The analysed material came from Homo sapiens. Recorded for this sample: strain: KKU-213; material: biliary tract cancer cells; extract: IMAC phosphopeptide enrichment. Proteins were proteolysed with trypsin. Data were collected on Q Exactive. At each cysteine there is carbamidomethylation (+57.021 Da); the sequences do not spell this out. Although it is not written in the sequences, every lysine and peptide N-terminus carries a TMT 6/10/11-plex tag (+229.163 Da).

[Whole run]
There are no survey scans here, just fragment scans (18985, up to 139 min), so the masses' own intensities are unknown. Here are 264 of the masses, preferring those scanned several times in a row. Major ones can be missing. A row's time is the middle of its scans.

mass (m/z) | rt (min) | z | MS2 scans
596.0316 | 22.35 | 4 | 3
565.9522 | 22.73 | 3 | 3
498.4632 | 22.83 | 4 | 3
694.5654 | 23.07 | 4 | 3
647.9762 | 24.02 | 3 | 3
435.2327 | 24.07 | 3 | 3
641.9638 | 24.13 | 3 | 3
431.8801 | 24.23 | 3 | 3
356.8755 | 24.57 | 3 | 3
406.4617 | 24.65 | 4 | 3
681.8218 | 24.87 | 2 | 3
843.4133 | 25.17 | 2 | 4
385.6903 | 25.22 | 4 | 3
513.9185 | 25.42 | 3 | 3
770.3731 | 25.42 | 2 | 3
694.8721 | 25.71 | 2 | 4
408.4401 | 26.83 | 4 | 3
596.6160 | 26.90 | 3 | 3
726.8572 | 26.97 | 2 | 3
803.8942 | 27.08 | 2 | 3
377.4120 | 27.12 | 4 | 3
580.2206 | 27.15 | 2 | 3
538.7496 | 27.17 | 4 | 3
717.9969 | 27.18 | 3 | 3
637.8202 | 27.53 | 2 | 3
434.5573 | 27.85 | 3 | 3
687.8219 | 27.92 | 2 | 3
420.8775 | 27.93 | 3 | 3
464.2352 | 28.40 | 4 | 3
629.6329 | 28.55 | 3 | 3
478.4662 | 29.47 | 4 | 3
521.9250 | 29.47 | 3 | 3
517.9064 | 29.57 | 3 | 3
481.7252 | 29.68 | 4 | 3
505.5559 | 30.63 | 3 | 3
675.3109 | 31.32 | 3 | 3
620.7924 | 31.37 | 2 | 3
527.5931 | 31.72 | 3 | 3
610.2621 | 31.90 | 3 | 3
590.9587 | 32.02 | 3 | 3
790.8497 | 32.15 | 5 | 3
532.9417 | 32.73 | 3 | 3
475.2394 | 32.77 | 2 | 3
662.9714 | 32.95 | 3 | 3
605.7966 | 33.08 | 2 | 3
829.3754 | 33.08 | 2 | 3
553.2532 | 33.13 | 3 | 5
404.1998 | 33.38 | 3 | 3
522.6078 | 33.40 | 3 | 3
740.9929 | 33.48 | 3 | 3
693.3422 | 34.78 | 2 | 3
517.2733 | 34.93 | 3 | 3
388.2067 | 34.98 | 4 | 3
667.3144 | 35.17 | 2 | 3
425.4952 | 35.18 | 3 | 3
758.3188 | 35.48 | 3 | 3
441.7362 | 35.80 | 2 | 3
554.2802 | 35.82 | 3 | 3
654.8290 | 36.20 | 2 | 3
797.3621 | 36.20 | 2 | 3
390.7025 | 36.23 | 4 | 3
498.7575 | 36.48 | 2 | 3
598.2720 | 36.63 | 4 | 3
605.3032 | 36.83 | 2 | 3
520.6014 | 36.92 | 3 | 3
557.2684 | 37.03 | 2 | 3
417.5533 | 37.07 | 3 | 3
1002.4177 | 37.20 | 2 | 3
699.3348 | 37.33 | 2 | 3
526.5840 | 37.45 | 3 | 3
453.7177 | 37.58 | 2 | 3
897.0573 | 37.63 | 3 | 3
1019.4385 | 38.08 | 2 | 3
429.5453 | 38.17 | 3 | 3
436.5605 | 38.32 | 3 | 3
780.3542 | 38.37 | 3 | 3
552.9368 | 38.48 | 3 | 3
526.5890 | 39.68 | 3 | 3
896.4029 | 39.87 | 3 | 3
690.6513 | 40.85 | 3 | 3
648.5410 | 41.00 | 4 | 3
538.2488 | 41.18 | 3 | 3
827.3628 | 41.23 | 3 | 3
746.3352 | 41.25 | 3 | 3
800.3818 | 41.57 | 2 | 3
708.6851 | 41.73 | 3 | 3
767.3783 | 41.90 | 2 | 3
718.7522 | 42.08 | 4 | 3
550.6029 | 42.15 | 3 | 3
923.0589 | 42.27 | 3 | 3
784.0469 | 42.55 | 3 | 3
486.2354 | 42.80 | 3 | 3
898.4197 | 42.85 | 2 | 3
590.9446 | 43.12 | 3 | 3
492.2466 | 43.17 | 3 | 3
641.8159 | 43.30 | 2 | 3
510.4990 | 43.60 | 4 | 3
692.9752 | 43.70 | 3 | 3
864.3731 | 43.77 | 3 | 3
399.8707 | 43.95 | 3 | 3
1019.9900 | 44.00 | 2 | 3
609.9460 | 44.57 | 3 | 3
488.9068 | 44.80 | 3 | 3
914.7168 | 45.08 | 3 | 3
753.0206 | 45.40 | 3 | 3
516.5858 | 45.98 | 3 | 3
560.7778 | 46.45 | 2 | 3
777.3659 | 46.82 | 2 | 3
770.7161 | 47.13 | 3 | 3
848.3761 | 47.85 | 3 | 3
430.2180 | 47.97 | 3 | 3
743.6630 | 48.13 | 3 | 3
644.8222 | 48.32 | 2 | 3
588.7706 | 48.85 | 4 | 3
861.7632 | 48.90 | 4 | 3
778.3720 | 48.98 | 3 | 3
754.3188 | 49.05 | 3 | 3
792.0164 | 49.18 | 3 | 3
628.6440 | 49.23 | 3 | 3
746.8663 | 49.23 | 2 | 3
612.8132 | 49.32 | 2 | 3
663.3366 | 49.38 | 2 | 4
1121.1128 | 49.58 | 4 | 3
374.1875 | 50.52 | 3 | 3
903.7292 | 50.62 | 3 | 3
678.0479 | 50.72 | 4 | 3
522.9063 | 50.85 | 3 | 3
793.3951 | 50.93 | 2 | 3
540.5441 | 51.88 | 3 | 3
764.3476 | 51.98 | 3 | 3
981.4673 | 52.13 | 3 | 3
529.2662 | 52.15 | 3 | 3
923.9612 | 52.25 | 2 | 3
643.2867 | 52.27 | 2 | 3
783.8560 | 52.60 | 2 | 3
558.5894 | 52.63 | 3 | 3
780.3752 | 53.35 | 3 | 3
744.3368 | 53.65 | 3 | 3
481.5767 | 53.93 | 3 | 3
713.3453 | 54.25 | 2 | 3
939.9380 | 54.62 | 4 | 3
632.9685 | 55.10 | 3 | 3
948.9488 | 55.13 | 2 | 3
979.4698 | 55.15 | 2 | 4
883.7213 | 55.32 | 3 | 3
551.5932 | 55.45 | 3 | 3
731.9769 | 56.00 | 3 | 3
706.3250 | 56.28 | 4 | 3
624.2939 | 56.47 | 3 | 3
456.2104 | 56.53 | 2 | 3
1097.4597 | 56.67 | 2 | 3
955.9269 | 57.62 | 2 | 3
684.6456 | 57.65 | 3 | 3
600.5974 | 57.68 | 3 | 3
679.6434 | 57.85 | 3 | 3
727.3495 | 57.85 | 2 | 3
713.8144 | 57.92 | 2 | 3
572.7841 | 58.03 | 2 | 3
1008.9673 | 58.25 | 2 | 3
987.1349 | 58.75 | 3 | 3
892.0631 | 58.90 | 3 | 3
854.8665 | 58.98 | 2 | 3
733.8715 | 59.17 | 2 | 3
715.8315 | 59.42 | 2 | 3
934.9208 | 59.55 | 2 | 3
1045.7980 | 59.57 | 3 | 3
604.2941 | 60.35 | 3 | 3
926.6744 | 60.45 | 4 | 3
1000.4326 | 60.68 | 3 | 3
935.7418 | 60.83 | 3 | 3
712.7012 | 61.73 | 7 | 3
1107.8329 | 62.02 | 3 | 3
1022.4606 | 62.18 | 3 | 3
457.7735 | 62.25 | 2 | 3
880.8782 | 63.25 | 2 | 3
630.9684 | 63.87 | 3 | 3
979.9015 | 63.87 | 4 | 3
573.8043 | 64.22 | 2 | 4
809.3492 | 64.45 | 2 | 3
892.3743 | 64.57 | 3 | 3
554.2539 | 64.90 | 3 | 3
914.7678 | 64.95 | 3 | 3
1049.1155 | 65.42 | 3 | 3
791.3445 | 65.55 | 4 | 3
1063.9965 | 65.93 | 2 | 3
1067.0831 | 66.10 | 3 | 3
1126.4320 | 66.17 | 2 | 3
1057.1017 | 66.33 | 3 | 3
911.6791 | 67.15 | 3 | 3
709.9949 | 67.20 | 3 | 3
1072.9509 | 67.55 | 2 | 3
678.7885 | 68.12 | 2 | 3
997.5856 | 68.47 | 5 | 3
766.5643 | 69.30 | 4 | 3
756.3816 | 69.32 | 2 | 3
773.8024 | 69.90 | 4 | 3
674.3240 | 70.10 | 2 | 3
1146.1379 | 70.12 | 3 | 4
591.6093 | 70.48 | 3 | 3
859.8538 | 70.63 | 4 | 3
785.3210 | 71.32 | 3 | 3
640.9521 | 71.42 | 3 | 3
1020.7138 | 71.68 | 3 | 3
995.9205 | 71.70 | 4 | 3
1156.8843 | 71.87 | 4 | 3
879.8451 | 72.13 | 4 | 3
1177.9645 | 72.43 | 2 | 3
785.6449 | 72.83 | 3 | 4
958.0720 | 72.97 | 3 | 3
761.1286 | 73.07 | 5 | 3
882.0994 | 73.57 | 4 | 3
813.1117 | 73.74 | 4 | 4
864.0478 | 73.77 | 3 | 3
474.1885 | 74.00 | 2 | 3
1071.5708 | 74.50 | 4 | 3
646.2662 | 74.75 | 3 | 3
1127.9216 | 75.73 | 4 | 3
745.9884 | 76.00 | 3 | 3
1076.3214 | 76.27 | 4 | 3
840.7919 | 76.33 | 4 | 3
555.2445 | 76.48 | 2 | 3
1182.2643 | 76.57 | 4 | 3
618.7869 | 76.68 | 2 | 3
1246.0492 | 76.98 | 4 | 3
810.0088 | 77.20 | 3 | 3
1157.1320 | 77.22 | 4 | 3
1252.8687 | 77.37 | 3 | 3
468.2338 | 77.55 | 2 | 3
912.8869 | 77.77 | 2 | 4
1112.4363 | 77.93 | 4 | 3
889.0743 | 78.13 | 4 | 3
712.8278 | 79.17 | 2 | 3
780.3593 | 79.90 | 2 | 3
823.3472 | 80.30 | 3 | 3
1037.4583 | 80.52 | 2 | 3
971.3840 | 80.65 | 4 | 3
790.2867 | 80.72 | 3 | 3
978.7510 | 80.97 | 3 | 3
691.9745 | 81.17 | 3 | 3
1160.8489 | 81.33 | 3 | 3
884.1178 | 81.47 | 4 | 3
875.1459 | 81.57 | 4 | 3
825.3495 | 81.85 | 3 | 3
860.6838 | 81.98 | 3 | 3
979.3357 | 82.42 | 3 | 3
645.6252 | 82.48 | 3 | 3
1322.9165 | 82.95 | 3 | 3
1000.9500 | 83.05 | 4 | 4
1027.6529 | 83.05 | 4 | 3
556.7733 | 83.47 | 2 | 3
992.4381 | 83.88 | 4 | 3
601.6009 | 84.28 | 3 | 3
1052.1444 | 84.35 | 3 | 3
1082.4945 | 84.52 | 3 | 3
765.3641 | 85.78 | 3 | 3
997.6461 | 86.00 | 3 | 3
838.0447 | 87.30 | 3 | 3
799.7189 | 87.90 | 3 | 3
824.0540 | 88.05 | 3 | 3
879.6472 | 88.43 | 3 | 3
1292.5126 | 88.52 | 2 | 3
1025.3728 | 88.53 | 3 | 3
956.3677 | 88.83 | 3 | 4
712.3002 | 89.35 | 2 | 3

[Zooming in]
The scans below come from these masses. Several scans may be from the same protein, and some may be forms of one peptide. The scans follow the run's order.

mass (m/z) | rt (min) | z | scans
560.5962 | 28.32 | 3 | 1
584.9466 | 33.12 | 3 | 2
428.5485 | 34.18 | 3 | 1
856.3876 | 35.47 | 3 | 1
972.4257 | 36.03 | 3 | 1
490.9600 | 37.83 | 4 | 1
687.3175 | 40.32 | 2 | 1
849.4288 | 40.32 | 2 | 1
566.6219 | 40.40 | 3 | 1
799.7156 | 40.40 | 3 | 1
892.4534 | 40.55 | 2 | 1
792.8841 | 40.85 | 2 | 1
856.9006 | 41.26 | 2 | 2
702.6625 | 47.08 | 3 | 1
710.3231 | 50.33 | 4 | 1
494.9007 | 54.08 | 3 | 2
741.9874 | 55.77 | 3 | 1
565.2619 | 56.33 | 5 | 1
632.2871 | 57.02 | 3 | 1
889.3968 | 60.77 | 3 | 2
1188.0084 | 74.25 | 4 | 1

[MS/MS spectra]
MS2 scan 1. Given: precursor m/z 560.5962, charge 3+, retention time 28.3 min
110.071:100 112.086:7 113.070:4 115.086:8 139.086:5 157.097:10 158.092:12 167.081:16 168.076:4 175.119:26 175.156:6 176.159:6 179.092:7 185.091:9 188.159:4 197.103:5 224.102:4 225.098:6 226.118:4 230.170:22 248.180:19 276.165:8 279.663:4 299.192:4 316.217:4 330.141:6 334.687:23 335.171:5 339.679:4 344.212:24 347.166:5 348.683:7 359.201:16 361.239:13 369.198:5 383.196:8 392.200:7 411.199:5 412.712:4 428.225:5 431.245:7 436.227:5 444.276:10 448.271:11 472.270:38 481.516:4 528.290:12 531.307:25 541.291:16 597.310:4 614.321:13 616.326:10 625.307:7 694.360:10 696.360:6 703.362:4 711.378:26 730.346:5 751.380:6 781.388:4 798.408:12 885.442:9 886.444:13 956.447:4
First choice: NQSHSSPSVS[Phospho]PSR selected as M+1
Probability correct: 65%
Peak identities: 110.07 Imm-H | 112.09 Imm-R-NH3 | 157.10 int SP-CO | 158.09 y1-NH3 | 167.08 int SP-H2O | 175.12 y1 | 185.09 int SP | 197.10 int SH-CO | 225.10 int SH | 230.17 whole tag | 316.22 a1 | 339.68 b4-H2O^2 | 344.21 b1 | 348.68 b4^2 | 359.20 y3 | 383.20 b5-H2O^2 | 392.20 b5^2 | 428.23 y4-H3PO4 | 444.28 a2 | 472.27 b2 | 531.31 a3 | 541.29 b3-H2O | 614.32 y6-H3PO4 | 696.36 b4 | 711.38 y7-H3PO4 | 798.41 y8-H3PO4 | 885.44 y9-H3PO4 | 886.44 y9-H3PO4 isotope

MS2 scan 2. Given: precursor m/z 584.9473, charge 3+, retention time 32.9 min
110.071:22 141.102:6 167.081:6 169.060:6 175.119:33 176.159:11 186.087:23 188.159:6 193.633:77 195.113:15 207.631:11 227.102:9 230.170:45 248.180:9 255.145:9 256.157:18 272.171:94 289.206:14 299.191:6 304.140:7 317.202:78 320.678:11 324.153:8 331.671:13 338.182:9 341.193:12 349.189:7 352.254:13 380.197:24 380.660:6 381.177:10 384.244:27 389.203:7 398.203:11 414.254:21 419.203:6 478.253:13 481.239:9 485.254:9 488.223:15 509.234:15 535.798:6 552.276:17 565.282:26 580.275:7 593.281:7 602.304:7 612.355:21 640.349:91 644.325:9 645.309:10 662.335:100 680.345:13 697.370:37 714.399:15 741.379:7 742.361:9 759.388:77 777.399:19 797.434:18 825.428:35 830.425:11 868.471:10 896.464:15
First choice: SPPEGQAPPSHS[Phospho]PR
Probability correct: 99%
Peak identities: 110.07 Imm-H | 175.12 y1 | 186.09 int GQ | 195.11 int PP | 227.10 int PE | 230.17 whole tag | 255.15 y2-NH3 | 272.17 y2 | 289.21 a1 | 317.20 b1 | 324.15 int PPE | 331.67 y6-H3PO4^2 | 341.19 y3-H3PO4 | 380.20 y7-H3PO4^2 | 380.66 y6^2 | 381.18 int PPEG | 414.25 b2 | 419.20 int PPSH | 478.25 y4-H3PO4 | 509.23 int PPEGQ | 565.28 y5-H3PO4 | 580.28 int PPEGQA | 612.36 a4 | 640.35 b4 | 662.34 y6-H3PO4 | 697.37 b5 | 759.39 y7-H3PO4 | 797.43 a6 | 825.43 b6 | 830.43 y8-H3PO4 | 868.47 a7 | 896.46 b7

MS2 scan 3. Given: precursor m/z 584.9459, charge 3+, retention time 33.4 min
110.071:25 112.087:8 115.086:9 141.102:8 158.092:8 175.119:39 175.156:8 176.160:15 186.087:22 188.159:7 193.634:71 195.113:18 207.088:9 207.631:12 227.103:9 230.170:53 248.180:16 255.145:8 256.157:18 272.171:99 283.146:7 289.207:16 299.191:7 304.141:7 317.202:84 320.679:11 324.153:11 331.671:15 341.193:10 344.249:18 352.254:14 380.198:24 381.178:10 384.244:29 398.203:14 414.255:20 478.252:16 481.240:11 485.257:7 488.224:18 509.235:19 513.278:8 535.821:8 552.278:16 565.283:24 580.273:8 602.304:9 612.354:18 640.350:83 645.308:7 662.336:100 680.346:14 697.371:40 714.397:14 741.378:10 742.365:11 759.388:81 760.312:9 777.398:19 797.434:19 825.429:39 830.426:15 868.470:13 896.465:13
The same precursor as scan 2. Shared peaks include scan 2's b1, b2, b4, b5, b6, b7, y1 and y2.
First choice: SPPEGQAPPSHS[Phospho]PR
Probability correct: 99%
Peak identities: 110.07 Imm-H | 112.09 Imm-R-NH3 | 158.09 y1-NH3 | 175.12 y1 | 186.09 int GQ | 195.11 int PP | 227.10 int PE | 230.17 whole tag | 255.15 y2-NH3 | 272.17 y2 | 283.15 y5-H3PO4^2 | 289.21 a1 | 317.20 b1 | 324.15 int PPE | 331.67 y6-H3PO4^2 | 341.19 y3-H3PO4 | 380.20 y7-H3PO4^2 | 381.18 int PPEG | 414.26 b2 | 478.25 y4-H3PO4 | 509.24 int PPEGQ | 565.28 y5-H3PO4 | 580.27 int PPEGQA | 612.35 a4 | 640.35 b4 | 662.34 y6-H3PO4 | 697.37 b5 | 759.39 y7-H3PO4 | 760.31 y6 | 797.43 a6 | 825.43 b6 | 830.43 y8-H3PO4 | 868.47 a7 | 896.47 b7

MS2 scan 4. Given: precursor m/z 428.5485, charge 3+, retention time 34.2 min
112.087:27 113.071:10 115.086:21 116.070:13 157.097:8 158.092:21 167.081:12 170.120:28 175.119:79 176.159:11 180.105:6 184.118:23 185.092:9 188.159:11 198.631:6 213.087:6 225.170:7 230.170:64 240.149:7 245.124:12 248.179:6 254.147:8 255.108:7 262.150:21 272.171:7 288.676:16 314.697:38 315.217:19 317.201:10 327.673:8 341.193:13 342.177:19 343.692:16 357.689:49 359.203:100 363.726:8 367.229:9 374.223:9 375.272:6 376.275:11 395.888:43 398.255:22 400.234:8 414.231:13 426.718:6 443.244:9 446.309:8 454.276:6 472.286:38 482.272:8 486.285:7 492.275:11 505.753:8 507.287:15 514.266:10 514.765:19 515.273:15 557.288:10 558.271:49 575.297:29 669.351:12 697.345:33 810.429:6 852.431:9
First choice: SGS[Phospho]DRLPSR
Probability correct: 98%
Peak identities: 112.09 Imm-R-NH3 | 157.10 int PS-CO | 158.09 y1-NH3 | 167.08 int PS-H2O | 175.12 y1 | 180.11 y3^2 | 185.09 int PS | 230.17 whole tag | 245.12 y2-NH3 | 262.15 y2 | 314.70 y5^2 | 317.20 b1 | 341.19 y3-H2O | 342.18 y3-NH3 | 357.69 b5-H3PO4^2 | 359.20 y3 | 374.22 b2 | 395.89 parent-H3PO4^3 | 414.23 b6-H3PO4^2 | 443.24 b3-H3PO4 | 454.28 y4-H2O | 472.29 y4 | 482.27 int DRLP | 558.27 b4-H3PO4

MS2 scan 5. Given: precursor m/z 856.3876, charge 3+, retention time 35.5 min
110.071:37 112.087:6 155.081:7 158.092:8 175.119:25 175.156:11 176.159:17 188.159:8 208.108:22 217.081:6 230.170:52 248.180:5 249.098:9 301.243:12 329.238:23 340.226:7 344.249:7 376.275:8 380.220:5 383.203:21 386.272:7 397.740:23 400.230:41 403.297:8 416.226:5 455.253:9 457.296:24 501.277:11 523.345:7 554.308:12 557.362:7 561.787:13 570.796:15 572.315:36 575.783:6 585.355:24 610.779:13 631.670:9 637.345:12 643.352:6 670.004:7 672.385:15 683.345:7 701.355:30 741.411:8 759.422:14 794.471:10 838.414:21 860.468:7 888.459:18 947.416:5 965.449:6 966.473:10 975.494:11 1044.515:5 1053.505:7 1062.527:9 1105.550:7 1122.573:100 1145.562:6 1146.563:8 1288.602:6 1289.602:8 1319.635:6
First choice: VQQSSESSTSS[Phospho]PSQHEATPGAR
Probability correct: 70%
Alternatives: VQQSSESSTS[Phospho]SPSQHEATPGAR (prob. 15%); VQQSSESST[Phospho]SSPSQHEATPGAR (prob. 5%)
Peak identities, assuming the first: 110.07 Imm-H | 112.09 Imm-R-NH3 | 155.08 int PG | 158.09 y1-NH3 | 175.12 y1 | 217.08 int SE | 230.17 whole tag | 301.24 a1 | 329.24 b1 | 383.20 y4-NH3 | 400.23 y4 | 457.30 b2 | 501.28 y5 | 554.31 y6-H2O | 557.36 a3 | 572.32 y6 | 575.78 y11^2 | 585.36 b3 | 672.39 b4 | 683.35 y7-H2O | 701.36 y7 | 741.41 b5-H2O | 759.42 b5 | 838.41 y8 | 860.47 a6 | 888.46 b6 | 966.47 y9 | 975.49 b7 | 1044.52 b8-H2O | 1053.51 y10 | 1062.53 b8 | 1145.56 b9-H2O | 1146.56 b9-H2O isotope | 1319.64 b11-H3PO4

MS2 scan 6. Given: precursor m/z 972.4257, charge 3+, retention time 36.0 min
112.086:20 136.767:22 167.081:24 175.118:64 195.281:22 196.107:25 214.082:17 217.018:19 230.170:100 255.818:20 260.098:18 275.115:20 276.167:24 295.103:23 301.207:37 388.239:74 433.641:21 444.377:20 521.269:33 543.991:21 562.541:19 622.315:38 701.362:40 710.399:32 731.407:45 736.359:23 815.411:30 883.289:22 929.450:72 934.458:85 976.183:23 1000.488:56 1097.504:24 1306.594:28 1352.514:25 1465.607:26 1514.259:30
First choice: ASPSENNAGGGS[Phospho]PSSGSGGNPTNTSGTTR
Probability correct: 60%
Alternatives: ASPSENNAGGGSPSS[Phospho]GSGGNPTNTSGTTR (prob. 15%); ASPSENNAGGGSPS[Phospho]SGSGGNPTNTSGTTR (prob. 10%)
Peak identities, assuming the first: 112.09 Imm-R-NH3 | 175.12 y1 | 230.17 whole tag | 276.17 y2 | 301.21 b1 | 388.24 b2 | 521.27 y5 | 622.32 y6 | 701.36 b5 | 736.36 y7 | 815.41 b6 | 929.45 b7 | 934.46 y9 | 1000.49 b8 | 1097.50 b10-NH3 | 1306.59 y14

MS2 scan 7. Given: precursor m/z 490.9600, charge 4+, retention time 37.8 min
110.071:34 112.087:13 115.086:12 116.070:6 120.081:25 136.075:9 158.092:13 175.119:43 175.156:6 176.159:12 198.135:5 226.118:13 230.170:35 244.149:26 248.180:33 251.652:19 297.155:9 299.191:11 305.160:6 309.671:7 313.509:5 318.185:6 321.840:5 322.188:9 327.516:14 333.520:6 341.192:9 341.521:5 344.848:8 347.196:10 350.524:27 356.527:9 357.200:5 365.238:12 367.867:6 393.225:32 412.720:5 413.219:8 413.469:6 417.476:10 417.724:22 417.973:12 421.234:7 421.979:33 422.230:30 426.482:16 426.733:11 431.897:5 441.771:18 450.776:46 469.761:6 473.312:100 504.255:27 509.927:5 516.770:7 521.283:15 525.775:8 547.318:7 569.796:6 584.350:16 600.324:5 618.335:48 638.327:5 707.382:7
First choice: Y[Phospho]HS[Phospho]RSRS[Phospho]PQAFR
Probability correct: 40%
Alternatives: Y[Phospho]HSRS[Phospho]RS[Phospho]PQAFR (prob. 30%); YHS[Phospho]RS[Phospho]RS[Phospho]PQAFR (prob. 20%)
Peak identities, assuming the first: 110.07 Imm-H | 112.09 Imm-R-NH3 | 120.08 Imm-F | 136.08 Imm-Y | 158.09 y1-NH3 | 175.12 y1 | 230.17 whole tag | 297.16 int PQA | 305.16 y2-NH3 | 309.67 y5^2 | 322.19 y2 | 393.23 y3 | 422.23 y7-H3PO4^2 | 504.26 y4-NH3 | 521.28 y4 | 618.34 y5

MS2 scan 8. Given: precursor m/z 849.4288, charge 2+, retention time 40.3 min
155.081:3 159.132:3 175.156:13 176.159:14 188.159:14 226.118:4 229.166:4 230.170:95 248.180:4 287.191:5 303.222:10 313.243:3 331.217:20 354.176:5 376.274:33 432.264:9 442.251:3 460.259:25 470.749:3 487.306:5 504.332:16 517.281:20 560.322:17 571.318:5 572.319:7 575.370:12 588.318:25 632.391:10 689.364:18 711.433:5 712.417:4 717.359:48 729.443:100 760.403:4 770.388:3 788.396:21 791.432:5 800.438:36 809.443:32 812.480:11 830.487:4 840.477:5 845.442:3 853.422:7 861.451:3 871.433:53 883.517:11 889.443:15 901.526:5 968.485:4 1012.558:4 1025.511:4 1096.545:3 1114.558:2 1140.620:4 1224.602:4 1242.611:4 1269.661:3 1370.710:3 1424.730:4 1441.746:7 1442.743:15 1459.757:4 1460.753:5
First choice: TEGAEAT[Phospho]PGAQK
Probability correct: 99%
Peak identities: 155.08 int PG | 226.12 int PGA | 230.17 whole tag | 303.22 a1 | 331.22 b1 | 354.18 int PGAQ | 376.27 y1 | 432.26 a2 | 442.25 b2-H2O | 460.26 b2 | 487.31 y2-NH3 | 504.33 y2 | 517.28 b3 | 560.32 a4 | 575.37 y3 | 588.32 b4 | 632.39 y4 | 689.36 a5 | 712.42 y5-NH3 | 717.36 b5 | 729.44 y5 | 760.40 a6 | 770.39 b6-H2O | 788.40 b6 | 800.44 parent-H3PO4^2 | 812.48 y6-H3PO4 | 871.43 b7-H3PO4 | 883.52 y7-H3PO4 | 968.49 b8-H3PO4 | 1012.56 y8-H3PO4 | 1025.51 b9-H3PO4 | 1096.55 b10-H3PO4 | 1140.62 y10-H3PO4 | 1224.60 b11-H3PO4 | 1269.66 y11-H3PO4

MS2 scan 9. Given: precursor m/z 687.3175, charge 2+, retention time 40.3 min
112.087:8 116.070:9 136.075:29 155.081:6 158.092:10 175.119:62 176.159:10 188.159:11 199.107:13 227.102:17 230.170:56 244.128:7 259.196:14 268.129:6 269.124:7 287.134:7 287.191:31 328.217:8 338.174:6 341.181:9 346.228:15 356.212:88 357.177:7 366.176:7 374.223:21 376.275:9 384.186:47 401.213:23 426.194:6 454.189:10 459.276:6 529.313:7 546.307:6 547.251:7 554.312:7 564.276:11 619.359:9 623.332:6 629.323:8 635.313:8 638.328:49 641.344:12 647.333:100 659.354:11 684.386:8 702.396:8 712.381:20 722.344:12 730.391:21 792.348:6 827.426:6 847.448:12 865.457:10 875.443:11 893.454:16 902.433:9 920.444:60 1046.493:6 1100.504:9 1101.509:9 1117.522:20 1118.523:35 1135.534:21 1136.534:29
First choice: GS[Phospho]PTSAYPER
Probability correct: 99%
Peak identities: 112.09 Imm-R-NH3 | 136.08 Imm-Y | 158.09 y1-NH3 | 175.12 y1 | 199.11 int PT | 227.10 int PE | 230.17 whole tag | 259.20 a1 | 287.13 y2-NH3 | 287.19 b1 | 356.21 b2-H3PO4 | 357.18 int PTSA | 384.19 y3-NH3 | 401.21 y3 | 426.19 a2 | 454.19 b2 | 547.25 y4-NH3 | 554.31 b4-H3PO4 | 564.28 y4 | 635.31 y5 | 638.33 parent-H3PO4^2 | 641.34 b5-H3PO4 | 712.38 b6-H3PO4 | 722.34 y6 | 792.35 b6-H2O | 875.44 b7-H3PO4 | 902.43 y8-H2O | 920.44 y8

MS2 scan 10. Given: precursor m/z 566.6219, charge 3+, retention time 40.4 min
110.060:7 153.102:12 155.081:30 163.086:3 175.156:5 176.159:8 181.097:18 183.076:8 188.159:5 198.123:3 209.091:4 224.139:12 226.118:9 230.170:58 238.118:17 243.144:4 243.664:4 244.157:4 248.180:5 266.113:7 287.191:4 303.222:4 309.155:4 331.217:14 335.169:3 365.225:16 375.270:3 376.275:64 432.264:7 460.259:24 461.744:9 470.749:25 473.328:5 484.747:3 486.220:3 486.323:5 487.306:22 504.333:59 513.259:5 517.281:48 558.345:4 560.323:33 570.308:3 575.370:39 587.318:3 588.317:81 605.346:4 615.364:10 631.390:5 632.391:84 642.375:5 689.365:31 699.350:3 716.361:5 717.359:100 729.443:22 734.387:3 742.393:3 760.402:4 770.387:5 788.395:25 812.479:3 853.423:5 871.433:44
Same neutral mass as scan 8, in a different charge state and at about the same time. The peaks in common include that scan's b4, b5, b6, y1, y2, y3, y4 and y5.
First choice: TEGAEAT[Phospho]PGAQK
Probability correct: 99%
Peak identities: 155.08 int PG | 226.12 int PGA | 230.17 whole tag | 244.16 y2-NH3^2 | 303.22 a1 | 331.22 b1 | 365.23 y5^2 | 376.28 y1 | 432.26 a2 | 460.26 b2 | 486.32 y2-H2O | 487.31 y2-NH3 | 504.33 y2 | 517.28 b3 | 558.35 y3-NH3 | 560.32 a4 | 570.31 b4-H2O | 575.37 y3 | 588.32 b4 | 615.36 y4-NH3 | 632.39 y4 | 689.37 a5 | 699.35 b5-H2O | 717.36 b5 | 729.44 y5 | 760.40 a6 | 770.39 b6-H2O | 788.40 b6 | 812.48 y6-H3PO4 | 871.43 b7-H3PO4

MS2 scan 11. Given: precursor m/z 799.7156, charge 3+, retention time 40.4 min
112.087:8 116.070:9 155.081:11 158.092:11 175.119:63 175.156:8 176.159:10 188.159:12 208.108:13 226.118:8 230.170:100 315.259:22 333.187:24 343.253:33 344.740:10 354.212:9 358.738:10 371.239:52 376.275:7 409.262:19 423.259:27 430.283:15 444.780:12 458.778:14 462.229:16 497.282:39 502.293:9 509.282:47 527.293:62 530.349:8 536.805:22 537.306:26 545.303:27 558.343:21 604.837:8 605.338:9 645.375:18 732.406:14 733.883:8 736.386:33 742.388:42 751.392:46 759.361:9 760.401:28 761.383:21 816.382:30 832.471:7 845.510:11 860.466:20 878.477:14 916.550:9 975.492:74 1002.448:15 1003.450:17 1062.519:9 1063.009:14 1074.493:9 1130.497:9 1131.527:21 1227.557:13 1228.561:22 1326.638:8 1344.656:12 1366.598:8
First choice: KEEASS[Phospho]PGAGEGPAEEGTR
Probability correct: 98%
Peak identities: 112.09 Imm-R-NH3 | 158.09 y1-NH3 | 175.12 y1 | 226.12 int PGA | 230.17 whole tag | 333.19 y3 | 358.74 b2^2 | 423.26 b3^2 | 458.78 b4^2 | 462.23 y4 | 502.29 b5^2 | 536.81 b6-H3PO4^2 | 537.31 b6-H3PO4^2 isotope | 742.39 b11-H3PO4^2 | 759.36 y7 | 816.38 y8 | 845.51 b3 | 916.55 b4 | 1002.45 y10 | 1003.45 y10 isotope | 1130.50 y12 | 1227.56 y13

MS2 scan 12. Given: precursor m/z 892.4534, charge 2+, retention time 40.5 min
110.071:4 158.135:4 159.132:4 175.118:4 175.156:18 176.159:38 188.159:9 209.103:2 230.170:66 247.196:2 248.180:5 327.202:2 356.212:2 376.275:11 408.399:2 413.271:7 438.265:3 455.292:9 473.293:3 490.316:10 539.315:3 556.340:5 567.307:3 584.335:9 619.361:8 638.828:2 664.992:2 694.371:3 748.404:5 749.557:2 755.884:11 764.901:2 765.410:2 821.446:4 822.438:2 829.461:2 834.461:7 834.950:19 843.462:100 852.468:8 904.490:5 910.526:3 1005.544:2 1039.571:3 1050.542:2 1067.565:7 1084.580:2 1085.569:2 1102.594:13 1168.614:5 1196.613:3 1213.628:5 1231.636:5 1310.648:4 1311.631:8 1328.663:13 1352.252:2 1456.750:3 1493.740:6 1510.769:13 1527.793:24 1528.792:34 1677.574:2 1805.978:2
First choice: S[Phospho]REPTGVEENK
Probability correct: 99%
Peak identities: 230.17 whole tag | 376.28 y1 | 455.29 b2-H3PO4 | 473.29 y2-NH3 | 490.32 y2 | 584.34 b3-H3PO4 | 619.36 y3 | 694.37 y10^2 | 748.40 y4 | 829.46 y5-H2O | 843.46 parent-H3PO4^2 | 904.49 y6 | 1005.54 y7 | 1067.57 b8-H3PO4 | 1084.58 y8-H2O | 1085.57 y8-NH3 | 1102.59 y8 | 1196.61 b9-H3PO4 | 1213.63 y9-H2O | 1231.64 y9 | 1310.65 b10-H3PO4

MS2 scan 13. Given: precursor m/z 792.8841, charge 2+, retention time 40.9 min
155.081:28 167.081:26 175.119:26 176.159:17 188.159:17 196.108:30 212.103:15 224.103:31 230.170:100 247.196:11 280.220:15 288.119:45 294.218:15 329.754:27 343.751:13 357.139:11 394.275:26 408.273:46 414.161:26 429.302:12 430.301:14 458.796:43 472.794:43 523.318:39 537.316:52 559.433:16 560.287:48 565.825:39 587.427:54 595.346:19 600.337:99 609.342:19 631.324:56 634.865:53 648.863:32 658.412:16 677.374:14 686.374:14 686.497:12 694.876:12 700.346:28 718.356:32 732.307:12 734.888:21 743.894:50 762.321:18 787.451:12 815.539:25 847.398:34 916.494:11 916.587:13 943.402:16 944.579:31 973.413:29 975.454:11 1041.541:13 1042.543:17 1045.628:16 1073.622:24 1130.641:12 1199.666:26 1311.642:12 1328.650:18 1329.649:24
First choice: KVEEEGS[Phospho]PGD
Probability correct: 99%
Peak identities: 230.17 whole tag | 288.12 y3 | 357.14 y4-H3PO4 | 414.16 y5-H3PO4 | 537.32 b5^2 | 559.43 a1 | 565.83 b6^2 | 587.43 b1 | 600.34 b7-H3PO4^2 | 648.86 b8-H3PO4^2 | 677.37 b9-H3PO4^2 | 686.50 b2 | 743.89 parent-H3PO4^2 | 815.54 b3 | 916.59 a4 | 944.58 b4 | 1045.63 a5 | 1073.62 b5 | 1130.64 b6 | 1199.67 b7-H3PO4

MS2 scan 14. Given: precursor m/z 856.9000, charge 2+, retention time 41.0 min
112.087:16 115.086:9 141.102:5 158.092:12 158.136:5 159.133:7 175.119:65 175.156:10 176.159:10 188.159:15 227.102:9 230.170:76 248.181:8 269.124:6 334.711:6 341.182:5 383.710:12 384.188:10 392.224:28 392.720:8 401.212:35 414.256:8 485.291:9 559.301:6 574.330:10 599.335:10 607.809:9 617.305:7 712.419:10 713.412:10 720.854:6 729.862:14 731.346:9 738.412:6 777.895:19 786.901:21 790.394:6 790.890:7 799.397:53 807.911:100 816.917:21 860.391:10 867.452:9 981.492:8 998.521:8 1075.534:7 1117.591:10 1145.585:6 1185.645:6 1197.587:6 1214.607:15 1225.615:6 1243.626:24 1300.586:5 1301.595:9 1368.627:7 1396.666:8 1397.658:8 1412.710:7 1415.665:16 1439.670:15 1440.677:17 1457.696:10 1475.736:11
First choice: PSANRENFS[Phospho]PER
Probability correct: 99%
Peak identities: 112.09 Imm-R-NH3 | 158.09 y1-NH3 | 175.12 y1 | 230.17 whole tag | 384.19 y3-NH3 | 401.21 y3 | 414.26 b2 | 485.29 b3 | 599.34 b4 | 607.81 b9-H3PO4^2 | 617.31 y5-H3PO4 | 720.85 b11-H3PO4^2 | 731.35 y6-H3PO4 | 738.41 b5-NH3 | 807.91 parent-H3PO4^2 | 860.39 y7-H3PO4 | 867.45 b6-NH3 | 981.49 b7-NH3 | 998.52 b7 | 1117.59 a8 | 1145.59 b8 | 1214.61 b9-H3PO4

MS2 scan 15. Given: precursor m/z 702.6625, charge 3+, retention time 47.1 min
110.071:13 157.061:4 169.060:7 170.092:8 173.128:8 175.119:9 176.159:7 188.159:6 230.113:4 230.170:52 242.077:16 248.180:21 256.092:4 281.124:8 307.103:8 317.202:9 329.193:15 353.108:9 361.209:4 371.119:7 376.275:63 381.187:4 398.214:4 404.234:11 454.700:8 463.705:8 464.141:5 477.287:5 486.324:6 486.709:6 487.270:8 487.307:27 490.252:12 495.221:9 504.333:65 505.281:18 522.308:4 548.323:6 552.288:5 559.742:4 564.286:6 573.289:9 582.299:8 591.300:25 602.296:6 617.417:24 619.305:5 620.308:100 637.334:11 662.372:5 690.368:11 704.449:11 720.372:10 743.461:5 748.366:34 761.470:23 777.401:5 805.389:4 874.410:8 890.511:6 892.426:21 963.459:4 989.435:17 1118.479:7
First choice: SSTDQGS[Phospho]DEEGSLQK
Probability correct: 99%
Peak identities: 230.17 whole tag | 317.20 b1 | 376.28 y1 | 404.23 b2 | 477.29 a3 | 486.32 y2-H2O | 487.27 b3-H2O | 487.31 y2-NH3 | 504.33 y2 | 505.28 b3 | 602.30 b4-H2O | 617.42 y3 | 620.31 b4 | 704.45 y4 | 720.37 a5 | 743.46 y5-H2O | 748.37 b5 | 761.47 y5 | 805.39 b6 | 874.41 b7-H3PO4 | 890.51 y6 | 989.44 b8-H3PO4 | 1118.48 b9-H3PO4

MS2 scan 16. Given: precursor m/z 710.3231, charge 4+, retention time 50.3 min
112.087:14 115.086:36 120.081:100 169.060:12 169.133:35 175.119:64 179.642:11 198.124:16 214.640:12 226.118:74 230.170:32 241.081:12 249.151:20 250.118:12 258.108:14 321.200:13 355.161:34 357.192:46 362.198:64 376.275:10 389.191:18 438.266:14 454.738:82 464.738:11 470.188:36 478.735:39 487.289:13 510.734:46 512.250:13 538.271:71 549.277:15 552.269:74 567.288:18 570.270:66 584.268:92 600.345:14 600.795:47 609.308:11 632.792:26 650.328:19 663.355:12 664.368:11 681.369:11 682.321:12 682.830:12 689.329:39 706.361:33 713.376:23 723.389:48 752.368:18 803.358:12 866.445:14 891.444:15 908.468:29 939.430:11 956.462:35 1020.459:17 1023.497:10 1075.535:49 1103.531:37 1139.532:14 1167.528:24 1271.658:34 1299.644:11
First choice: RM[Oxidation]EDEGGFPVPQEN[Deamidated]GQPES[Phospho]PRR
Probability correct: 90%
Peak identities: 112.09 Imm-R-NH3 | 120.08 Imm-F | 175.12 y1 | 214.64 y3^2 | 230.17 whole tag | 249.15 y4-H3PO4^2 | 355.16 int PQE | 362.20 y6-H3PO4^2 | 389.19 b4^2 | 454.74 y8-H3PO4^2 | 470.19 int PQEN[Deamidated] | 510.73 b7^2 | 512.25 y9-H3PO4^2 | 584.27 b8^2 | 632.79 b9^2 | 682.32 b10^2 | 689.33 y12-H3PO4^2 | 713.38 b4-CH4SO | 723.39 y6-H3PO4 | 803.36 y6-H2O | 908.47 y8-H3PO4 | 956.46 b7-CH4SO | 1020.46 b7 | 1023.50 y9-H3PO4 | 1103.53 b8-CH4SO | 1139.53 a8 | 1167.53 b8 | 1299.64 b10-CH4SO

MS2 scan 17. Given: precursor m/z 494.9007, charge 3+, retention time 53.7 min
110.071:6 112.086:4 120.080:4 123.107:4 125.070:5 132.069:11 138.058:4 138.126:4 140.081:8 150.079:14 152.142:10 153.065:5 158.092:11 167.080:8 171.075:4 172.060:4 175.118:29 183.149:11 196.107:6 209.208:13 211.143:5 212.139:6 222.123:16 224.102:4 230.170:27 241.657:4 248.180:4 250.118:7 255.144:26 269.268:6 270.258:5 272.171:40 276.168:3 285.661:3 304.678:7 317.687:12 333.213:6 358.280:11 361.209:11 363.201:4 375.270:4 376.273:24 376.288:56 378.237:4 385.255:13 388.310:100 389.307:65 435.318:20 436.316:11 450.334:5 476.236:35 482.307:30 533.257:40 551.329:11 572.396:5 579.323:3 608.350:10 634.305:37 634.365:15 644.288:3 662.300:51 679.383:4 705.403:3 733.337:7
First choice: MDGEATS[Phospho]PLPR
Probability correct: 98%
Peak identities: 112.09 Imm-R-NH3 | 158.09 y1-NH3 | 175.12 y1 | 230.17 whole tag | 241.66 y4^2 | 255.14 y2-NH3 | 272.17 y2 | 276.17 y5-H3PO4^2 | 333.21 a1 | 361.21 b1 | 385.26 y3 | 476.24 b2 | 482.31 y4 | 533.26 b3 | 551.33 y5-H3PO4 | 634.31 a4 | 644.29 b4-H2O | 662.30 b4 | 733.34 b5

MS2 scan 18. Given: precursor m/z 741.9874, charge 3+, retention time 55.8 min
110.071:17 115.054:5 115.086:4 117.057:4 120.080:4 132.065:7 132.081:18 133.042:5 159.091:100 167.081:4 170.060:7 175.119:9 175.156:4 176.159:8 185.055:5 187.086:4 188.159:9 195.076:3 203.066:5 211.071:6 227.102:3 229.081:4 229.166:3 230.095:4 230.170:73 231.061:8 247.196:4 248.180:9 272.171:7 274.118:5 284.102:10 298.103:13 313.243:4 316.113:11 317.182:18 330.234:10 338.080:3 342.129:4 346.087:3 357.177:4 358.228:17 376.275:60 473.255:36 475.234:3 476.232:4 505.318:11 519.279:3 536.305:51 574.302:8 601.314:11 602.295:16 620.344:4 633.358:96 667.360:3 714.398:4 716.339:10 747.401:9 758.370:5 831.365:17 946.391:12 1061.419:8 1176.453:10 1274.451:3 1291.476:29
First choice: QDENDDDDDWNPCK
Probability correct: 99%
Peak identities: 133.04 Imm-C(cam) | 159.09 Imm-W | 203.07 int DD-CO | 230.17 whole tag | 231.06 int DD | 317.18 y3^2 | 330.23 a1 | 346.09 int DDD | 358.23 b1 | 376.28 y1 | 473.26 b2 | 519.28 y2-NH3 | 536.31 y2 | 574.30 a3 | 602.30 b3 | 633.36 y3 | 716.34 b4 | 747.40 y4 | 831.37 b5 | 946.39 b6 | 1061.42 b7 | 1176.45 b8 | 1274.45 b9-NH3 | 1291.48 b9

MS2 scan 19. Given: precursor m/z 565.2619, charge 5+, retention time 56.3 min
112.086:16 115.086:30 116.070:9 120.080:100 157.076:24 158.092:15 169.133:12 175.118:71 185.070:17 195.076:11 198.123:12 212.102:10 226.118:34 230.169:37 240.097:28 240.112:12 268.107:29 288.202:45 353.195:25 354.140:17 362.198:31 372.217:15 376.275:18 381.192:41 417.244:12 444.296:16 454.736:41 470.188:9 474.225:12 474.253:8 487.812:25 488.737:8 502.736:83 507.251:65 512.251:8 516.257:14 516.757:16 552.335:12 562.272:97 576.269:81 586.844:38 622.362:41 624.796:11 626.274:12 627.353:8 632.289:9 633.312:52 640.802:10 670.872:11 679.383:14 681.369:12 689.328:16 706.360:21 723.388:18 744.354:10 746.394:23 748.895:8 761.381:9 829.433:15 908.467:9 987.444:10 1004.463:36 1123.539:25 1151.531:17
Relative to scan 16, the neutral mass is about 15.99 Da lighter. The peaks in common include that scan's y1. Shifted by that mass, divided by the ion's charge: scan 16's b4^2 to 381.19, b7 to 1004.46, b7^2 to 502.74, b8 to 1151.53, b8^2 to 576.27.
First choice: RMEDEGGFPVPQEN[Deamidated]GQPES[Phospho]PRR
Probability correct: 90%
Peak identities: 112.09 Imm-R-NH3 | 120.08 Imm-F | 158.09 y1-NH3 | 175.12 y1 | 230.17 whole tag | 362.20 y6-H3PO4^2 | 381.19 b4^2 | 454.74 y8-H3PO4^2 | 470.19 int PQEN[Deamidated] | 474.23 b6^2 | 502.74 b7^2 | 512.25 y9-H3PO4^2 | 576.27 b8^2 | 624.80 b9^2 | 640.80 y11-H3PO4^2 | 689.33 y12-H3PO4^2 | 723.39 y6-H3PO4 | 744.35 b4-NH3 | 761.38 b4 | 908.47 y8-H3PO4 | 987.44 b7-NH3 | 1004.46 b7 | 1123.54 a8 | 1151.53 b8

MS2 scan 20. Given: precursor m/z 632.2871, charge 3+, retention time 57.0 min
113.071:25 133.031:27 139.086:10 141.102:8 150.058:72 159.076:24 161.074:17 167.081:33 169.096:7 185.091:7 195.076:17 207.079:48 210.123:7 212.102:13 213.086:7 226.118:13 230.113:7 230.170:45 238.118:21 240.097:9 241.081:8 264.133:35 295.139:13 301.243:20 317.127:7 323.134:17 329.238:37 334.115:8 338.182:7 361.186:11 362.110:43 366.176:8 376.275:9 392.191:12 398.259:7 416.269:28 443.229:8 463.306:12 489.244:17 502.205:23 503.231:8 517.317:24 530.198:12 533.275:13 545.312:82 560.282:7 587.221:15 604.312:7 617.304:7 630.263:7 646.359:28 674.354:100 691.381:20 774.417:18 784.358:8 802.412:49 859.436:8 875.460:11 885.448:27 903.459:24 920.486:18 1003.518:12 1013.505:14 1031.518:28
First choice: VSEEQTQPPS[Phospho]PAGAGM
Probability correct: 98%
Peak identities: 141.10 int PA-CO | 150.06 y1 | 169.10 int PA | 207.08 y2 | 212.10 int QT-H2O | 226.12 int QP | 230.11 int QT | 230.17 whole tag | 301.24 a1 | 317.13 y4-H2O | 329.24 b1 | 362.11 int PPS[Phospho] | 398.26 b2-H2O | 416.27 b2 | 503.23 y6 | 517.32 a3 | 530.20 int PPS[Phospho]PA | 545.31 b3 | 587.22 int PPS[Phospho]PAG | 646.36 a4 | 674.35 b4 | 774.42 a5 | 802.41 b5 | 875.46 a6 | 885.45 b6-H2O | 903.46 b6 | 1003.52 a7 | 1013.51 b7-H2O | 1031.52 b7

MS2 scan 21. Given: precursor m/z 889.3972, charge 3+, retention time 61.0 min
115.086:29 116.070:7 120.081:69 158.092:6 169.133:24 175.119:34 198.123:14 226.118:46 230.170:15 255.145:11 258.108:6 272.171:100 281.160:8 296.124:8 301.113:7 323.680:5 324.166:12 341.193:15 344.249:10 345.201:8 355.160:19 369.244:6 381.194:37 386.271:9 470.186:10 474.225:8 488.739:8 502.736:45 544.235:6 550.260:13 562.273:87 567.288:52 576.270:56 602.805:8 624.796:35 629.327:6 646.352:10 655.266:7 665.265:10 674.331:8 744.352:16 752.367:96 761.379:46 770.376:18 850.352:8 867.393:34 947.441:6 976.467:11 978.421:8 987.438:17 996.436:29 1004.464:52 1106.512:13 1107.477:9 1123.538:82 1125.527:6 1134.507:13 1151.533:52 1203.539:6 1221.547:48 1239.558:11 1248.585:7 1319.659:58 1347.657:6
Relative to scan 19, this peptide measures about 156.10 Da lighter. The peaks in common include that scan's b4^2, b6^2, b7, b7^2, b8, b8^2, b9^2 and y1.
First choice: RMEDEGGFPVPQEN[Deamidated]GQPES[Phospho]PR
Probability correct: 90%
Peak identities: 120.08 Imm-F | 158.09 y1-NH3 | 175.12 y1 | 198.12 int PQ-CO | 226.12 int PQ | 230.17 whole tag | 255.15 y2-NH3 | 258.11 int QE | 272.17 y2 | 301.11 int N[Deamidated]GQ | 323.68 b3^2 | 341.19 y3-H3PO4 | 355.16 int PQE | 381.19 b4^2 | 386.27 b1 | 470.19 int PQEN[Deamidated] | 474.23 b6^2 | 502.74 b7^2 | 567.29 y5-H3PO4 | 576.27 b8^2 | 624.80 b9^2 | 629.33 b3-NH3 | 646.35 b3 | 655.27 int PQEN[Deamidated]GQ | 665.27 y5 | 674.33 b10^2 | 744.35 b4-NH3 | 752.37 y7-H3PO4 | 761.38 b4 | 850.35 y7 | 867.39 y8-H3PO4 | 947.44 b6 | 976.47 a7 | 987.44 b7-NH3 | 996.44 y9-H3PO4 | 1004.46 b7 | 1123.54 a8 | 1134.51 b8-NH3 | 1151.53 b8 | 1221.55 y11-H3PO4 | 1248.59 b9 | 1319.66 a10 | 1347.66 b10

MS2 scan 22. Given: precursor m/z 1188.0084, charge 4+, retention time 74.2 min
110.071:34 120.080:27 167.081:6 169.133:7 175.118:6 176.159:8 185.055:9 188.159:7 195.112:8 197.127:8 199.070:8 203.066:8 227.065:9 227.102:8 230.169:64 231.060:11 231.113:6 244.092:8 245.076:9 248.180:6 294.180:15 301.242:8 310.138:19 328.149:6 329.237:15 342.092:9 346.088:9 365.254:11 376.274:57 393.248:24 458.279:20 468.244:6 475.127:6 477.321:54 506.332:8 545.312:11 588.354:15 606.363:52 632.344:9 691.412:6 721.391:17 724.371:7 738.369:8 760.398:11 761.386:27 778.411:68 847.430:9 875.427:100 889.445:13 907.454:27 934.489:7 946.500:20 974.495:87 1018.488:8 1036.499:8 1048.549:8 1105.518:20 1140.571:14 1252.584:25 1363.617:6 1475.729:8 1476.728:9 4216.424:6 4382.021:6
First choice: VESSENVPS[Phospho]PTHPPVVIN[Deamidated]AADDDEDDDDQFS[Phospho]EEGDETK selected as M+1
Probability correct: 50%
Alternatives: VESSENVPS[Phospho]PTHPPVVINAADDDEDDDDQFS[Phospho]EEGDETK selected as M+2 (prob. 35%)
Peak identities, assuming the first: 110.07 Imm-H | 120.08 Imm-F | 169.13 int VP-CO | 195.11 int PP | 197.13 int VP | 203.07 int DD-CO | 227.07 int DE-H2O | 230.17 whole tag | 231.06 int DD | 244.09 int EN | 245.08 int DE | 294.18 int PPV | 301.24 a1 | 329.24 b1 | 346.09 int DDD | 376.27 y1 | 393.25 int PPVV | 458.28 b2 | 475.13 int DDDE | 477.32 y2 | 506.33 int PPVVI | 545.31 b3 | 588.35 y3-H2O | 606.36 y3 | 632.34 b4 | 721.39 y4 | 738.37 b12-H3PO4^2 | 760.40 y5-H2O | 761.39 b5 | 778.41 y5 | 847.43 a6 | 875.43 b6 | 889.45 y6-H2O | 907.45 y6 | 934.49 b16-H3PO4^2 | 946.50 a7 | 974.50 b7 | 1018.49 y7-H2O | 1036.50 y7 | 1048.55 b18-H3PO4^2 | 1105.52 y8-H3PO4 | 1140.57 b9-H3PO4 | 1252.58 y9-H3PO4 | 1475.73 b12-H3PO4 | 1476.73 b12-H3PO4 isotope

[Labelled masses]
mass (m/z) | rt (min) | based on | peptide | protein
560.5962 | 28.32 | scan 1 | NQSHSSPSVS[Phospho]PSR selected as M+1 (uncertain) | RBBP6, if the peptide is right
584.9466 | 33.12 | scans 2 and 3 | SPPEGQAPPSHS[Phospho]PR | GTF3C1
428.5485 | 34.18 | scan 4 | SGS[Phospho]DRLPSR | FAM83H
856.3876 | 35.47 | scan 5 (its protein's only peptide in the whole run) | VQQSSESSTSS[Phospho]PSQHEATPGAR (site uncertain) | ZC3H11A (or a close relative) (rests on one peptide)
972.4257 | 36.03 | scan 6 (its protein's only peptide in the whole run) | ASPSENNAGGGS[Phospho]PSSGSGGNPTNTSGTTR (site uncertain) | SNRK (rests on one peptide)
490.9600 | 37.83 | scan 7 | Y[Phospho]HS[Phospho]RSRS[Phospho]PQAFR (site uncertain) | RBBP6
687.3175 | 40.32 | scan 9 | GS[Phospho]PTSAYPER | FAM83H
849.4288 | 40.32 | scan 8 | TEGAEAT[Phospho]PGAQK | IFI16
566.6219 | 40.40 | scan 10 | TEGAEAT[Phospho]PGAQK | IFI16
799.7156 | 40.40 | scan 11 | KEEASS[Phospho]PGAGEGPAEEGTR | FAM83H
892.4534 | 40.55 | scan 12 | S[Phospho]REPTGVEENK | RBBP6
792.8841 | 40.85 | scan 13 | KVEEEGS[Phospho]PGD | OGFR
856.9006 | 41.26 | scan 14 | PSANRENFS[Phospho]PER | RBBP6
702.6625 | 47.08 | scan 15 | SSTDQGS[Phospho]DEEGSLQK | GTF3C1
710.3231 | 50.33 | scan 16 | RM[Oxidation]EDEGGFPVPQEN[Deamidated]GQPES[Phospho]PRR | FAM83H
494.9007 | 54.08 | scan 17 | MDGEATS[Phospho]PLPR | PHLDB1
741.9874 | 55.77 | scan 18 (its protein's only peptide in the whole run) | QDENDDDDDWNPCK | KPNB1 (rests on one peptide)
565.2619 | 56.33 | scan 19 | RMEDEGGFPVPQEN[Deamidated]GQPES[Phospho]PRR | FAM83H
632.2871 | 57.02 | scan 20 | VSEEQTQPPS[Phospho]PAGAGM | IFI16
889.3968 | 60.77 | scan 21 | RMEDEGGFPVPQEN[Deamidated]GQPES[Phospho]PR | FAM83H
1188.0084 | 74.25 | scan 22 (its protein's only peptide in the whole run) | VESSENVPS[Phospho]PTHPPVVIN[Deamidated]AADDDEDDDDQFS[Phospho]EEGDETK selected as M+1 (uncertain) | ZC3H11A (rests on one peptide)

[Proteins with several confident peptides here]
- Scans 2, 3 and 15: 2 peptides of General transcription factor 3C polypeptide 1 (GTF3C1, Q12789). These scans cover residues 1062-1076 and 1845-1858 of its 2109 residues.
- Scans 4, 9, 11, 16, 19 and 21: 5 peptides of Protein FAM83H (FAM83H, Q6ZRV2). These scans cover residues 826-834, 869-878, 980-1001 and 1142-1160 of its 1179 residues.
- Scans 5 and 22: 2 peptides of Zinc finger CCCH domain-containing protein 11A (ZC3H11A, O75152). These scans cover residues 141-178 and 485-506 of its 810 residues. 1 of the peptides could also come from a close relative.
- Scans 7, 12 and 14: 3 peptides of E3 ubiquitin-protein ligase RBBP6 (RBBP6, Q7Z6E9). These scans cover residues 766-777, 853-864 and 960-970 of its 1792 residues. Scan 1 may belong here too.
- Scans 8, 10 and 20: 2 peptides of Gamma-interferon-inducible protein 16 (IFI16, Q16666). These scans cover residues 117-128 and 144-159 of its 785 residues.